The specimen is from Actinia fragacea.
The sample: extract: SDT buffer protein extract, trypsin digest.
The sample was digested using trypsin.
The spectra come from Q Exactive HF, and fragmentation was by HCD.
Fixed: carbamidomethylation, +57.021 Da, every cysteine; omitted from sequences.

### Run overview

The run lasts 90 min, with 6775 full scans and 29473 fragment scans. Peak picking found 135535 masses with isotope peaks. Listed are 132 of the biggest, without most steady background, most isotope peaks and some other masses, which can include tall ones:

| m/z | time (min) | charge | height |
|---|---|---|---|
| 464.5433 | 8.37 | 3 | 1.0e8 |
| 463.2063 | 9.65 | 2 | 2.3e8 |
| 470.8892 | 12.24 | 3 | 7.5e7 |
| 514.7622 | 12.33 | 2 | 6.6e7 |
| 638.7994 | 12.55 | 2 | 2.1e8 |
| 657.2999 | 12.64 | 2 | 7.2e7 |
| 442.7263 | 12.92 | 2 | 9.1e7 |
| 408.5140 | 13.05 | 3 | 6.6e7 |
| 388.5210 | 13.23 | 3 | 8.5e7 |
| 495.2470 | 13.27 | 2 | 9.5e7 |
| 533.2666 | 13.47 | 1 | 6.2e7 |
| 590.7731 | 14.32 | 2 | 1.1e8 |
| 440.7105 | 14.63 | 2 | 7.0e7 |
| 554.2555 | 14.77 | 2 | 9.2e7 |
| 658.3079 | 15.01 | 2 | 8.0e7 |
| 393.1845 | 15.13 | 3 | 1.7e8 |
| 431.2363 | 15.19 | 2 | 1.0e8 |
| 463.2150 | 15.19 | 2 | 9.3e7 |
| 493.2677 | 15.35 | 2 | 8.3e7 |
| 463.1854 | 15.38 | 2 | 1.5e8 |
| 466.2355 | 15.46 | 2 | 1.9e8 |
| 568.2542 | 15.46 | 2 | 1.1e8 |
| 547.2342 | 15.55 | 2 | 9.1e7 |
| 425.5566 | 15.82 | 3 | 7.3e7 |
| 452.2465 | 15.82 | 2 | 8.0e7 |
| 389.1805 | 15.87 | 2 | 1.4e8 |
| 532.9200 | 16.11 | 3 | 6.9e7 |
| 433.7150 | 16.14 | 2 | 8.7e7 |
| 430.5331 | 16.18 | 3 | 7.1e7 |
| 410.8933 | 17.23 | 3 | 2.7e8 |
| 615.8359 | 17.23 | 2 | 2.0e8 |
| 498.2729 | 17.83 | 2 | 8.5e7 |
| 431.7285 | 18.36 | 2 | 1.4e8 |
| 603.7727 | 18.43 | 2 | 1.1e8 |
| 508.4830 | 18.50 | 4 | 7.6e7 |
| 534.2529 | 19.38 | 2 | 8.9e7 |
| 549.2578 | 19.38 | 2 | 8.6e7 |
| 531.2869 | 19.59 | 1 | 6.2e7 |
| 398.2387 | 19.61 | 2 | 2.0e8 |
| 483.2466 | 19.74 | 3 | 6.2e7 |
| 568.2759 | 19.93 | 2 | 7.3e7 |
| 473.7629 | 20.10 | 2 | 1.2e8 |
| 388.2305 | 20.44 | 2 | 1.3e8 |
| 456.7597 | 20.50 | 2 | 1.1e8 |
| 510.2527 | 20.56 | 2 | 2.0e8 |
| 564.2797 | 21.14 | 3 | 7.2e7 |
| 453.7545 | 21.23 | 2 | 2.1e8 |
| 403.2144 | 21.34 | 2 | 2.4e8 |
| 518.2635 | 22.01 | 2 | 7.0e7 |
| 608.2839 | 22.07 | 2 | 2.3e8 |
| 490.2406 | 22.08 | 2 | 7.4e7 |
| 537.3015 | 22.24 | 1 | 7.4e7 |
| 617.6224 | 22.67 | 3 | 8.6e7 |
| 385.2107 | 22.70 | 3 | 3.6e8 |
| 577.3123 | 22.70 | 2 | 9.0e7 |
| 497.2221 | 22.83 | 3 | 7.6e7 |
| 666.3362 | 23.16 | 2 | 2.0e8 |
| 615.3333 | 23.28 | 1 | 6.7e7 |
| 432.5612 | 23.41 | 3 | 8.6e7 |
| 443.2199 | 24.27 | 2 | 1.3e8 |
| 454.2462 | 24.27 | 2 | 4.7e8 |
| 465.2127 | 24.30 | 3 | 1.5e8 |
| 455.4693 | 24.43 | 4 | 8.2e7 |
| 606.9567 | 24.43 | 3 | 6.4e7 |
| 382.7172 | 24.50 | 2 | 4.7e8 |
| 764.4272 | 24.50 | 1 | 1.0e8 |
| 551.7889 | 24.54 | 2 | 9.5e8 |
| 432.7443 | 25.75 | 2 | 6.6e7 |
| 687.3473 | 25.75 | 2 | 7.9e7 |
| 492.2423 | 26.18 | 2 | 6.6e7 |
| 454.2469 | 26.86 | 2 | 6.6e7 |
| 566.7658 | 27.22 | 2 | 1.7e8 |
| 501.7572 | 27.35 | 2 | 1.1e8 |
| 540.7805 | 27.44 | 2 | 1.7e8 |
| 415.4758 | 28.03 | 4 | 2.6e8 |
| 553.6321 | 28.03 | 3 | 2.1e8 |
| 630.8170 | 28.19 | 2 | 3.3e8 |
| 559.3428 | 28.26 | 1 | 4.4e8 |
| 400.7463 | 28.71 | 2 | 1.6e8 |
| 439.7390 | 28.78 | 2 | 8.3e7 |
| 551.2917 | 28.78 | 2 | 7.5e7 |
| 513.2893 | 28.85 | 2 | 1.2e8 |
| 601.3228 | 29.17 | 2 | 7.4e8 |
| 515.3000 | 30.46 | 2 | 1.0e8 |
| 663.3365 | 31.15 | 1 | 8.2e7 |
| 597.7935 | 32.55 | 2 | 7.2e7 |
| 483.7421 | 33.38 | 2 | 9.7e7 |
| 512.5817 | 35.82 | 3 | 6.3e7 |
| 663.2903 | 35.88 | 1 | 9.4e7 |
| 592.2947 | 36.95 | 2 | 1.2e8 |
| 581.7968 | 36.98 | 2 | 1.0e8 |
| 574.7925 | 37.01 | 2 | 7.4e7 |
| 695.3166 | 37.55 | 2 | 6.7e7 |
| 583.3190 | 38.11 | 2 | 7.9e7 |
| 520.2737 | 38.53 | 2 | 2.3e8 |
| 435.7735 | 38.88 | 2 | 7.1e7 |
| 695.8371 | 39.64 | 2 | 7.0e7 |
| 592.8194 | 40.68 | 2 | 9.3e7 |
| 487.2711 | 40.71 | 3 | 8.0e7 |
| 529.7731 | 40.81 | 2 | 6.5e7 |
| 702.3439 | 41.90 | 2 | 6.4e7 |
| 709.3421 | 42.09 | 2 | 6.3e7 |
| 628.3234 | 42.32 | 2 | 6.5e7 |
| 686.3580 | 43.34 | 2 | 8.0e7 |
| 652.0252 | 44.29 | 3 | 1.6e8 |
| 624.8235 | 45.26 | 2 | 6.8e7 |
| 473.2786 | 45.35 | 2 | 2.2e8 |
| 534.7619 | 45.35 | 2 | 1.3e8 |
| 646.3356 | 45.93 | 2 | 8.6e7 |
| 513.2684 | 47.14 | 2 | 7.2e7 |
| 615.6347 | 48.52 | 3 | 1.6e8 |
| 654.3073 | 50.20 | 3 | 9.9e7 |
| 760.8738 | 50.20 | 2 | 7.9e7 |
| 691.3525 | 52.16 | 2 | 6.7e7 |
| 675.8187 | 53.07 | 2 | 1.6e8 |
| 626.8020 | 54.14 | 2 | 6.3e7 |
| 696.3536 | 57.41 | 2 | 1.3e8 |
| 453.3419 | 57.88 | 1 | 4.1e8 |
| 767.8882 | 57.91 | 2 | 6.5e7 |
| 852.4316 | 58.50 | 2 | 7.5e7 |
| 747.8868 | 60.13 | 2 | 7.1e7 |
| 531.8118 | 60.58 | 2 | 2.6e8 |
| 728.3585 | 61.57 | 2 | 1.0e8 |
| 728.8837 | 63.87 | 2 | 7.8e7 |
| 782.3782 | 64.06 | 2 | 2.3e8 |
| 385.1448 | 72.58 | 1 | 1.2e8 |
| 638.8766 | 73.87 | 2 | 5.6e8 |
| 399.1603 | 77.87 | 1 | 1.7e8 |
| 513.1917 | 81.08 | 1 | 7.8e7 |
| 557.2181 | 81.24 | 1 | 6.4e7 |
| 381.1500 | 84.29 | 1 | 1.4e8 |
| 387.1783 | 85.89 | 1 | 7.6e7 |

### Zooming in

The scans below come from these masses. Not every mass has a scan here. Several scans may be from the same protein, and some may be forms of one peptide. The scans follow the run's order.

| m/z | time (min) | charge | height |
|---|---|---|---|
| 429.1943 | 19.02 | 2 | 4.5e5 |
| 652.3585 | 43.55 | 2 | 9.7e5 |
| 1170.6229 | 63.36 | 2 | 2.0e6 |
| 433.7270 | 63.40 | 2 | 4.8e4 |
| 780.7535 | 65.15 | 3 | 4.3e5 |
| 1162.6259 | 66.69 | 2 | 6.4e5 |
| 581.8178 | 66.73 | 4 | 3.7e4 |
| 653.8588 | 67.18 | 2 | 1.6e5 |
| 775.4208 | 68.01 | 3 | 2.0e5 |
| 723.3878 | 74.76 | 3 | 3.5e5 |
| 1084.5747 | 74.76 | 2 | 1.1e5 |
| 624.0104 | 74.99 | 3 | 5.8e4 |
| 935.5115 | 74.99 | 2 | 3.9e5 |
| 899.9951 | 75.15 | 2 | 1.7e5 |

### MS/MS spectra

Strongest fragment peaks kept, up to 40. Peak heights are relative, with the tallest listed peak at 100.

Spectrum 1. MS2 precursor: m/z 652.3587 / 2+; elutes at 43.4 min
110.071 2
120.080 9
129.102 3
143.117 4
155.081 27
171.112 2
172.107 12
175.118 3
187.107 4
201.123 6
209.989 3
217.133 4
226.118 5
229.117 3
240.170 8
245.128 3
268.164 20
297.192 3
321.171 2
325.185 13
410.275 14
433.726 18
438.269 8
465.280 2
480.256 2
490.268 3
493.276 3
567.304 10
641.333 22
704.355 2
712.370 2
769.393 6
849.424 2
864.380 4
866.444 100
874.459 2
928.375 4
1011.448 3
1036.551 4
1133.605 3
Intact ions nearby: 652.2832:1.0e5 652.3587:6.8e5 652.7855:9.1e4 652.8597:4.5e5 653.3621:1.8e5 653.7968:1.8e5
Likeliest peptide: GLPGLPGAPAGPSGR
Match probability: 99%
From: Collagen alpha-1(IX) chain-like (LOC116296641, A0A6P8I6A9, Actinia tenebrosa)
Matched peaks:
110.071 2 ?
120.080 9 ?
129.102 3 ?
143.117 4 a2
155.081 27 int PG
171.112 2 b2
172.107 12 ?
175.118 3 y1
187.107 4 ?
201.123 6 ?
209.989 3 ?
217.133 4 ?
226.118 5 int PGA
229.117 3 ?
240.170 8 a3
245.128 3 ?
268.164 20 b3
297.192 3 a4
321.171 2 y7++
325.185 13 b4
410.275 14 a5
433.726 18 y10++
438.269 8 b5
465.280 2 ?
480.256 2 ?
490.268 3 y11++
493.276 3 int PGLPGA
567.304 10 y13++
641.333 22 y7
704.355 2 ?
712.370 2 y8
769.393 6 y9
849.424 2 y10-NH3
864.380 4 ?
866.444 100 y10
874.459 2 ?
928.375 4 ?
1011.448 3 ?
1036.551 4 y12
1133.605 3 y13

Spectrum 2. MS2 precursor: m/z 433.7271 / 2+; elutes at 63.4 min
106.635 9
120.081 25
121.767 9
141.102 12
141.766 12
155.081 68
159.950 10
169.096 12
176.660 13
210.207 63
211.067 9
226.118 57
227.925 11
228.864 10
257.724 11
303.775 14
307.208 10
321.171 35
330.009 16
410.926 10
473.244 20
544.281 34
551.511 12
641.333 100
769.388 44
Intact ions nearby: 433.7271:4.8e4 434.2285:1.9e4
Relative to scan 1, this peptide measures about 437.26 Da lighter. Recurring here: scan 1's y7, y7++ and y9.
Likeliest peptide: PGAPAGPSGR
Match probability: 99%
From: Collagen alpha-1(IX) chain-like (LOC116296641, A0A6P8I6A9, Actinia tenebrosa)
Matched peaks:
106.635 9 ?
120.081 25 ?
121.767 9 ?
141.102 12 int AP-CO
141.766 12 ?
155.081 68 b2
159.950 10 ?
169.096 12 int AP
176.660 13 ?
210.207 63 ?
211.067 9 ?
226.118 57 b3
227.925 11 ?
228.864 10 ?
257.724 11 ?
303.775 14 ?
307.208 10 ?
321.171 35 y7++
330.009 16 ?
410.926 10 ?
473.244 20 y5
544.281 34 y6
551.511 12 ?
641.333 100 y7
769.388 44 y9

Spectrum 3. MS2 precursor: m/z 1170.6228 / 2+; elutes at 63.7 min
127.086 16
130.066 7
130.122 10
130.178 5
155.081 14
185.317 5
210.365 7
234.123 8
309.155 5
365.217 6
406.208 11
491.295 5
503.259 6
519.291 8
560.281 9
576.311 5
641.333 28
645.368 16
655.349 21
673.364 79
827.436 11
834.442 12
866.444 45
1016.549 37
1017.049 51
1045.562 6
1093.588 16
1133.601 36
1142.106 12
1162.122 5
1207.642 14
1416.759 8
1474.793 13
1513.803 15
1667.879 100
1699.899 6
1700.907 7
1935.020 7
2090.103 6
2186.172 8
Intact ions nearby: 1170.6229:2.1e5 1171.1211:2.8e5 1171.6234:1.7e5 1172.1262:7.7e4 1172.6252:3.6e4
Likeliest peptide: GPPGPPGLPGPP(ox)GLPGLPGAPAGPSGR
Match probability: 40%
From: Collagen alpha-1(IX) chain-like (LOC116296641, A0A6P8I6A9, Actinia tenebrosa), if the peptide is right
Matched peaks:
127.086 16 a2
130.066 7 ?
130.122 10 ?
130.178 5 ?
155.081 14 b2
185.317 5 ?
210.365 7 ?
234.123 8 b3-H2O
309.155 5 b4
365.217 6 int PPGL
406.208 11 b5
491.295 5 ?
503.259 6 b6
519.291 8 int PGPPGL
560.281 9 b7
576.311 5 ?
641.333 28 y7
645.368 16 a8
655.349 21 b8-H2O
673.364 79 b8
827.436 11 b10
834.442 12 y19++
866.444 45 y10
1016.549 37 y23++
1017.049 51 y23++ isotope
1045.562 6 ?
1093.588 16 y25++
1133.601 36 y13
1142.106 12 y26++
1162.122 5 ?
1207.642 14 b14
1416.759 8 y16
1474.793 13 b17
1513.803 15 y17
1667.879 100 y19
1699.899 6 b20
1700.907 7 b20 isotope
1935.020 7 y22
2090.103 6 ?
2186.172 8 y25

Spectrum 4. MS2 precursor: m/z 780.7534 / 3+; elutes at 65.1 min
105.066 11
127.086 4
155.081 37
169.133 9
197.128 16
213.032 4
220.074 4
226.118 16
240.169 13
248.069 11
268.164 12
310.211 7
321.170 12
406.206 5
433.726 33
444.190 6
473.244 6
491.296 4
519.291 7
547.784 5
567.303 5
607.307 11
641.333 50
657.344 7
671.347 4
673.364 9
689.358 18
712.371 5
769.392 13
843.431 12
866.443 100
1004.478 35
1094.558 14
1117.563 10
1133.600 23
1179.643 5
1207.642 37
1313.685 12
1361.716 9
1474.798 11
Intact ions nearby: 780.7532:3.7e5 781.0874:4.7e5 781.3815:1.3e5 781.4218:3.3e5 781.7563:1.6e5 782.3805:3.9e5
Likeliest peptide: GPPGPP(ox)GLPGPPGLPGLPGAPAGPSGR
Match probability: 30%
Other contenders: GPP(ox)GPPGLPGPPGLPGLPGAPAGPSGR, 5%
The peaks do not settle the modification site.
From: Collagen alpha-1(IX) chain-like (LOC116296641, A0A6P8I6A9, Actinia tenebrosa), if the peptide is right
Matched peaks for the first candidate:
105.066 11 ?
127.086 4 a2
155.081 37 b2
169.133 9 ?
197.128 16 ?
213.032 4 ?
220.074 4 ?
226.118 16 int PGA
240.169 13 ?
248.069 11 ?
268.164 12 int GLP
310.211 7 ?
321.170 12 y7++
406.206 5 b5
433.726 33 y10++
444.190 6 ?
473.244 6 y5
491.296 4 ?
519.291 7 int PGPPGL
547.784 5 ?
567.303 5 y13++
607.307 11 ?
641.333 50 y7
657.344 7 ?
671.347 4 b8-H2O
673.364 9 ?
689.358 18 b8
712.371 5 y8
769.392 13 y9
843.431 12 b10
866.443 100 y10
1004.478 35 ?
1094.558 14 b13
1117.563 10 ?
1133.600 23 y13
1179.643 5 a14
1207.642 37 b14
1313.685 12 ?
1361.716 9 b16
1474.798 11 b17

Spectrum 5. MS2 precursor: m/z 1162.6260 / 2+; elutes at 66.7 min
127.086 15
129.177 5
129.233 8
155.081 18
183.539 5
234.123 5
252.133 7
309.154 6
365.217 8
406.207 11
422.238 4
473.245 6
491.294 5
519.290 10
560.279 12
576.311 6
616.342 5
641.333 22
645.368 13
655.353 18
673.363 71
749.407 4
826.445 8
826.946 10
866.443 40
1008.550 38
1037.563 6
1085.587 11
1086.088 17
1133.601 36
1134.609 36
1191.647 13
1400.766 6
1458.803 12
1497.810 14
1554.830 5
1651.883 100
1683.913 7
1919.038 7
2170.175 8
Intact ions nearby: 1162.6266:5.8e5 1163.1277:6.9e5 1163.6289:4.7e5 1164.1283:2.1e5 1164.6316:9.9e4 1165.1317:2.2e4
Against scan 1, this peptide measures about 1020.53 Da heavier. The peaks in common include scan 1's y7, y10 and y13. Moved by the same mass: scan 1's b2 to 1191.647 (b14 here), b5 to 1458.803 (b17 here).
Likeliest peptide: GPPGPPGLPGPPGLPGLPGAPAGPSGR
Match probability: 99%
From: Collagen alpha-1(IX) chain-like (LOC116296641, A0A6P8I6A9, Actinia tenebrosa)
Matched peaks:
127.086 15 a2
129.177 5 ?
129.233 8 ?
155.081 18 b2
183.539 5 ?
234.123 5 b3-H2O
252.133 7 b3
309.154 6 b4
365.217 8 int PPGL
406.207 11 b5
422.238 4 int PGLPG
473.245 6 y5
491.294 5 ?
519.290 10 int PGPPGL
560.279 12 b7
576.311 6 ?
616.342 5 ?
641.333 22 y7
645.368 13 a8
655.353 18 b8-H2O
673.363 71 b8
749.407 4 y17++
826.445 8 y19++
826.946 10 y19++ isotope
866.443 40 y10
1008.550 38 y23++
1037.563 6 ?
1085.587 11 y25++
1086.088 17 y25++ isotope
1133.601 36 y13
1134.609 36 y13 isotope
1191.647 13 b14
1400.766 6 y16
1458.803 12 b17
1497.810 14 y17
1554.830 5 y18
1651.883 100 y19
1683.913 7 b20
1919.038 7 y22
2170.175 8 y25

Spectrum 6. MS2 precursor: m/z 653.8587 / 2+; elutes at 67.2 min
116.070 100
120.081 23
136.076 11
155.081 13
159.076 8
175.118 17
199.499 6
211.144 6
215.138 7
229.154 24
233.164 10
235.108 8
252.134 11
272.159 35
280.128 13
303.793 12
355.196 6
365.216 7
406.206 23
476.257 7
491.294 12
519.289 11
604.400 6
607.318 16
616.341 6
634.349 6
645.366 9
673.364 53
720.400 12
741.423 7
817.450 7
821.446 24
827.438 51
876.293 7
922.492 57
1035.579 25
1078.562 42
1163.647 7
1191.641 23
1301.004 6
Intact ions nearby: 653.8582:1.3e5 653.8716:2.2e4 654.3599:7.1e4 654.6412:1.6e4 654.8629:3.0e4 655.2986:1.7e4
Against scan 5, the neutral mass is about 1017.53 Da lighter. The peaks in common include that scan's b2, b3, b5, b8 and b14. Moved by the same mass: that scan's y13 to 116.070 (y1 here), y19 to 634.349 (y7 here).
Likeliest peptide: GPPGPPGLPGPPGLP
Match probability: 99%
From: Collagen alpha-1(IX) chain-like (LOC116296641, A0A6P8I6A9, Actinia tenebrosa)
Matched peaks:
116.070 100 y1
120.081 23 ?
136.076 11 ?
155.081 13 b2
159.076 8 ?
175.118 17 ?
199.499 6 ?
211.144 6 y2-H2O
215.138 7 ?
229.154 24 y2
233.164 10 ?
235.108 8 ?
252.134 11 b3
272.159 35 ?
280.128 13 ?
303.793 12 ?
355.196 6 ?
365.216 7 y4-H2O
406.206 23 b5
476.257 7 ?
491.294 12 ?
519.289 11 int PGPPGL
604.400 6 ?
607.318 16 ?
616.341 6 ?
634.349 6 y7
645.366 9 a8
673.364 53 b8
720.400 12 ?
741.423 7 ?
817.450 7 ?
821.446 24 ?
827.438 51 b10
876.293 7 ?
922.492 57 ?
1035.579 25 ?
1078.562 42 b13
1163.647 7 a14
1191.641 23 b14
1301.004 6 ?

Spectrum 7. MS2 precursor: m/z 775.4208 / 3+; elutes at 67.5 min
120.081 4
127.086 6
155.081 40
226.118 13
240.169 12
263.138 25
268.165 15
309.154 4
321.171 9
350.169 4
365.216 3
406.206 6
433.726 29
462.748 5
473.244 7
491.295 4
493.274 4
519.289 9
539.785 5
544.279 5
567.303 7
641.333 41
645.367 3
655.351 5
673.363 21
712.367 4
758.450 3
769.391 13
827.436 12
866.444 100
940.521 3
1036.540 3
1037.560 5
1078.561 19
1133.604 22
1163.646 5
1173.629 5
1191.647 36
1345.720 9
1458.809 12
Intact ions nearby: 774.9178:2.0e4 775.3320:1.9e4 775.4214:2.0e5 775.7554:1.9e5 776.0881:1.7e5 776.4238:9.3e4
The same neutral mass as scan 5, in a different charge state. Recurring here: scan 5's b5, b8, b14, b17, y5, y7, y10 and y13.
Likeliest peptide: GPPGPPGLPGPPGLPGLPGAPAGPSGR
Match probability: 98%
From: Collagen alpha-1(IX) chain-like (LOC116296641, A0A6P8I6A9, Actinia tenebrosa)
Matched peaks:
120.081 4 ?
127.086 6 a2
155.081 40 b2
226.118 13 int PGA
240.169 12 ?
263.138 25 ?
268.165 15 int PGL
309.154 4 b4
321.171 9 y7++
350.169 4 ?
365.216 3 int PPGL
406.206 6 b5
433.726 29 y10++
462.748 5 ?
473.244 7 y5
491.295 4 ?
493.274 4 int PGLPGA
519.289 9 int PGPPGL
539.785 5 ?
544.279 5 y6
567.303 7 y13++
641.333 41 y7
645.367 3 a8
655.351 5 b8-H2O
673.363 21 b8
712.367 4 y8
758.450 3 ?
769.391 13 y9
827.436 12 b10
866.444 100 y10
940.521 3 ?
1036.540 3 y12
1037.560 5 ?
1078.561 19 b13
1133.604 22 y13
1163.646 5 a14
1173.629 5 b14-H2O
1191.647 36 b14
1345.720 9 b16
1458.809 12 b17

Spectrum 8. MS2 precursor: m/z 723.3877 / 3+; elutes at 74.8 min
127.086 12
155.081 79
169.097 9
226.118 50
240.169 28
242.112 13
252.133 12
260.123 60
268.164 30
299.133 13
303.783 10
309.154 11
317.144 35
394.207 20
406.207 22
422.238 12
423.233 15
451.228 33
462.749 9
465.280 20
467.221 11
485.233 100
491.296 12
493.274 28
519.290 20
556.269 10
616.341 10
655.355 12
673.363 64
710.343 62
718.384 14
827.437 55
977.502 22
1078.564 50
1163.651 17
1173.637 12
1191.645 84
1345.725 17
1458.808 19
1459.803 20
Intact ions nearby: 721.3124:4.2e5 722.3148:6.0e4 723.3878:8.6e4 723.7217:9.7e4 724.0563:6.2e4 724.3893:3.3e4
Relative to scan 5, this peptide measures about 156.10 Da lighter. Shared peaks include that scan's b2, b3, b4, b5, b8, b14 and b17. Moved by the same mass: that scan's y5 to 317.144 (y4 here), y7 to 485.233 (y6 here), y10 to 710.343 (y9 here), y13 to 977.502 (y12 here).
Likeliest peptide: GPPGPPGLPGPPGLPGLPGAPAGPSG
Match probability: 99%
From: Collagen alpha-1(IX) chain-like (LOC116296641, A0A6P8I6A9, Actinia tenebrosa)
Matched peaks:
127.086 12 a2
155.081 79 b2
169.097 9 int AP
226.118 50 int PGA
240.169 28 ?
242.112 13 y3-H2O
252.133 12 b3
260.123 60 y3
268.164 30 int PGL
299.133 13 y4-H2O
303.783 10 ?
309.154 11 b4
317.144 35 y4
394.207 20 int PGAPA
406.207 22 b5
422.238 12 int PGLPG
423.233 15 ?
451.228 33 int PGAPAG
462.749 9 ?
465.280 20 ?
467.221 11 y6-H2O
485.233 100 y6
491.296 12 ?
493.274 28 int PGLPGA
519.290 20 int PGPPGL
556.269 10 y7
616.341 10 ?
655.355 12 b8-H2O
673.363 64 b8
710.343 62 y9
718.384 14 ?
827.437 55 b10
977.502 22 y12
1078.564 50 b13
1163.651 17 a14
1173.637 12 b14-H2O
1191.645 84 b14
1345.725 17 b16
1458.808 19 b17
1459.803 20 b17 isotope

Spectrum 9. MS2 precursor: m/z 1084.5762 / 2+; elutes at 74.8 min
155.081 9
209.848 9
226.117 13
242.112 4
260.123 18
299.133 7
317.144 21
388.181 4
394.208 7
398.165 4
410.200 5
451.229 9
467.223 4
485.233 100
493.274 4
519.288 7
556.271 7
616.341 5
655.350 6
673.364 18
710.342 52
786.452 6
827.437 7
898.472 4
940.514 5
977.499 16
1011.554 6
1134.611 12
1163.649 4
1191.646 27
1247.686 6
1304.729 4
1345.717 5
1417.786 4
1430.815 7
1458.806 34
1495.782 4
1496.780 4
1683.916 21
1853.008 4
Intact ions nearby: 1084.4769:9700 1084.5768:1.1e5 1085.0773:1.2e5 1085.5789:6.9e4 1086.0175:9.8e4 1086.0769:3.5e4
The same neutral mass as scan 8, in a different charge state and at about the same time. Recurring here: scan 8's b16, b17, y3, y4, y6, y7, y9 and y12.
Likeliest peptide: GPPGPPGLPGPPGLPGLPGAPAGPSG
Match probability: 90%
From: Collagen alpha-1(IX) chain-like (LOC116296641, A0A6P8I6A9, Actinia tenebrosa)
Matched peaks:
155.081 9 b2
209.848 9 ?
226.117 13 int PGA
242.112 4 y3-H2O
260.123 18 y3
299.133 7 y4-H2O
317.144 21 y4
388.181 4 y5
394.208 7 int PGAPA
398.165 4 ?
410.200 5 int PAGPS
451.229 9 int PGAPAG
467.223 4 y6-H2O
485.233 100 y6
493.274 4 int PGLPGA
519.288 7 int PGPPGL
556.271 7 y7
616.341 5 ?
655.350 6 b8-H2O
673.364 18 b8
710.342 52 y9
786.452 6 ?
827.437 7 b10
898.472 4 ?
940.514 5 ?
977.499 16 y12
1011.554 6 ?
1134.611 12 ?
1163.649 4 a14
1191.646 27 b14
1247.686 6 ?
1304.729 4 ?
1345.717 5 b16
1417.786 4 ?
1430.815 7 a17
1458.806 34 b17
1495.782 4 y18
1496.780 4 y18 isotope
1683.916 21 b20
1853.008 4 ?

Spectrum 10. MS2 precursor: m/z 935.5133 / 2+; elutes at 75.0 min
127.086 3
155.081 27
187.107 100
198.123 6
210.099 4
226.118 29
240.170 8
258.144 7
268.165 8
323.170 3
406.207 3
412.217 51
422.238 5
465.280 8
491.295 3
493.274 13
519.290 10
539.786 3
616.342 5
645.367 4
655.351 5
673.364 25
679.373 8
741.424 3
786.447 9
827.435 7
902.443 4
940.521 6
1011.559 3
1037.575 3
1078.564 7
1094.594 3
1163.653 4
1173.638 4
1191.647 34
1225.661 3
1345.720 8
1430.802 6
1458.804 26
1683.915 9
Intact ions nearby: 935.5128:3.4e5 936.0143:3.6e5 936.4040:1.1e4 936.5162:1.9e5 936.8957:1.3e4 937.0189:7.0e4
Relative to scan 9, this peptide measures about 298.13 Da lighter. Recurring here: scan 9's b2, b8, b10, b14, b16, b17 and b20. Shifted by that mass: scan 9's y6 to 187.107 (y2 here), y7 to 258.144 (y3 here), y9 to 412.217 (y5 here), y12 to 679.373 (y8 here).
Likeliest peptide: GPPGPPGLPGPPGLPGLPGAPA
Match probability: 85%
From: Collagen alpha-1(IX) chain-like (LOC116296641, A0A6P8I6A9, Actinia tenebrosa)
Matched peaks:
127.086 3 a2
155.081 27 b2
187.107 100 y2
198.123 6 ?
210.099 4 ?
226.118 29 int PGA
240.170 8 ?
258.144 7 y3
268.165 8 int PGL
323.170 3 int PGAP
406.207 3 b5
412.217 51 y5
422.238 5 int PGLPG
465.280 8 ?
491.295 3 ?
493.274 13 int PGLPGA
519.290 10 int PGPPGL
539.786 3 ?
616.342 5 ?
645.367 4 a8
655.351 5 b8-H2O
673.364 25 b8
679.373 8 y8
741.424 3 ?
786.447 9 ?
827.435 7 b10
902.443 4 ?
940.521 6 ?
1011.559 3 ?
1037.575 3 ?
1078.564 7 b13
1094.594 3 ?
1163.653 4 a14
1173.638 4 b14-H2O
1191.647 34 b14
1225.661 3 ?
1345.720 8 b16
1430.802 6 a17
1458.804 26 b17
1683.915 9 b20

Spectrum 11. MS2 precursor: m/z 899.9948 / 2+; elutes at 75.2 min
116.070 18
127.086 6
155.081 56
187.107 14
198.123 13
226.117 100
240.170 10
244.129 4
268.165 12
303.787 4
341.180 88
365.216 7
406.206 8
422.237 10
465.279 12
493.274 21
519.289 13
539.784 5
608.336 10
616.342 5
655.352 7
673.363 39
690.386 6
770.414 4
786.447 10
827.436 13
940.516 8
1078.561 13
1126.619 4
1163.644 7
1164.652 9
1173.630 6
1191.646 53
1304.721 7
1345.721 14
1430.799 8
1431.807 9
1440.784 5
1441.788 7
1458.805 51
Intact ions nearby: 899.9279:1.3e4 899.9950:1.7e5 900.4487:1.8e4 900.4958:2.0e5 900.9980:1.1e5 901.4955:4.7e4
Relative to scan 10, the neutral mass is about 71.04 Da lighter. The peaks in common include that scan's b2, b5, b8, b10, b13, b14, b16 and b17. Moved by the same mass: scan 10's y2 to 116.070 (y1 here), y3 to 187.107 (y2 here), y5 to 341.180 (y4 here), y8 to 608.336 (y7 here).
Likeliest peptide: GPPGPPGLPGPPGLPGLPGAP
Match probability: 98%
From: Collagen alpha-1(IX) chain-like (LOC116296641, A0A6P8I6A9, Actinia tenebrosa)
Matched peaks:
116.070 18 y1
127.086 6 a2
155.081 56 b2
187.107 14 y2
198.123 13 ?
226.117 100 y3-H2O
240.170 10 ?
244.129 4 y3
268.165 12 int PGL
303.787 4 ?
341.180 88 y4
365.216 7 int PPGL
406.206 8 b5
422.237 10 int PGLPG
465.279 12 ?
493.274 21 int PGLPGA
519.289 13 int PGPPGL
539.784 5 ?
608.336 10 y7
616.342 5 ?
655.352 7 b8-H2O
673.363 39 b8
690.386 6 ?
770.414 4 b9
786.447 10 ?
827.436 13 b10
940.516 8 ?
1078.561 13 b13
1126.619 4 y13
1163.644 7 a14
1164.652 9 a14 isotope
1173.630 6 b14-H2O
1191.646 53 b14
1304.721 7 ?
1345.721 14 b16
1430.799 8 a17
1431.807 9 a17 isotope
1440.784 5 b17-H2O
1441.788 7 b17-H2O isotope
1458.805 51 b17

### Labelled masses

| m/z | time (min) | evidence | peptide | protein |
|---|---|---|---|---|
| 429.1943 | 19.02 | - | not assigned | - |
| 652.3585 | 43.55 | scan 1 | GLPGLPGAPAGPSGR | Collagen alpha-1(IX) chain-like (A0A6P8I6A9) |
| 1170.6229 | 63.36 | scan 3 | GPPGPPGLPGPP(ox)GLPGLPGAPAGPSGR (only a guess) | Collagen alpha-1(IX) chain-like (A0A6P8I6A9), if the peptide is right |
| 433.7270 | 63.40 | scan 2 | PGAPAGPSGR | Collagen alpha-1(IX) chain-like (A0A6P8I6A9) |
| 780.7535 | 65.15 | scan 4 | GPPGPP(ox)GLPGPPGLPGLPGAPAGPSGR (only a guess) | Collagen alpha-1(IX) chain-like (A0A6P8I6A9), if the peptide is right |
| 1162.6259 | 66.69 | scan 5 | GPPGPPGLPGPPGLPGLPGAPAGPSGR | Collagen alpha-1(IX) chain-like (A0A6P8I6A9) |
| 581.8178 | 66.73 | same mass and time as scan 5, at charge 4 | GPPGPPGLPGPPGLPGLPGAPAGPSGR | Collagen alpha-1(IX) chain-like (A0A6P8I6A9) |
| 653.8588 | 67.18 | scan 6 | GPPGPPGLPGPPGLP | Collagen alpha-1(IX) chain-like (A0A6P8I6A9) |
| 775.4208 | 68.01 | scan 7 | GPPGPPGLPGPPGLPGLPGAPAGPSGR | Collagen alpha-1(IX) chain-like (A0A6P8I6A9) |
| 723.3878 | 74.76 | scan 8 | GPPGPPGLPGPPGLPGLPGAPAGPSG | Collagen alpha-1(IX) chain-like (A0A6P8I6A9) |
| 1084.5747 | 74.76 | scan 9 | GPPGPPGLPGPPGLPGLPGAPAGPSG | Collagen alpha-1(IX) chain-like (A0A6P8I6A9) |
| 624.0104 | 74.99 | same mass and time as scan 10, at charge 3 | GPPGPPGLPGPPGLPGLPGAPA | Collagen alpha-1(IX) chain-like (A0A6P8I6A9) |
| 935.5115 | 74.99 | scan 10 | GPPGPPGLPGPPGLPGLPGAPA | Collagen alpha-1(IX) chain-like (A0A6P8I6A9) |
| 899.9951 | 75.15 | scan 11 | GPPGPPGLPGPPGLPGLPGAP | Collagen alpha-1(IX) chain-like (A0A6P8I6A9) |

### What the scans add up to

- Scans 1, 2, 5, 6, 7, 8, 9, 10 and 11: 7 peptides of Collagen alpha-1(IX) chain-like (LOC116296641, A0A6P8I6A9, Actinia tenebrosa). These scans cover residues 99-125 of its 431 residues. Scans 3 and 4 may belong here too.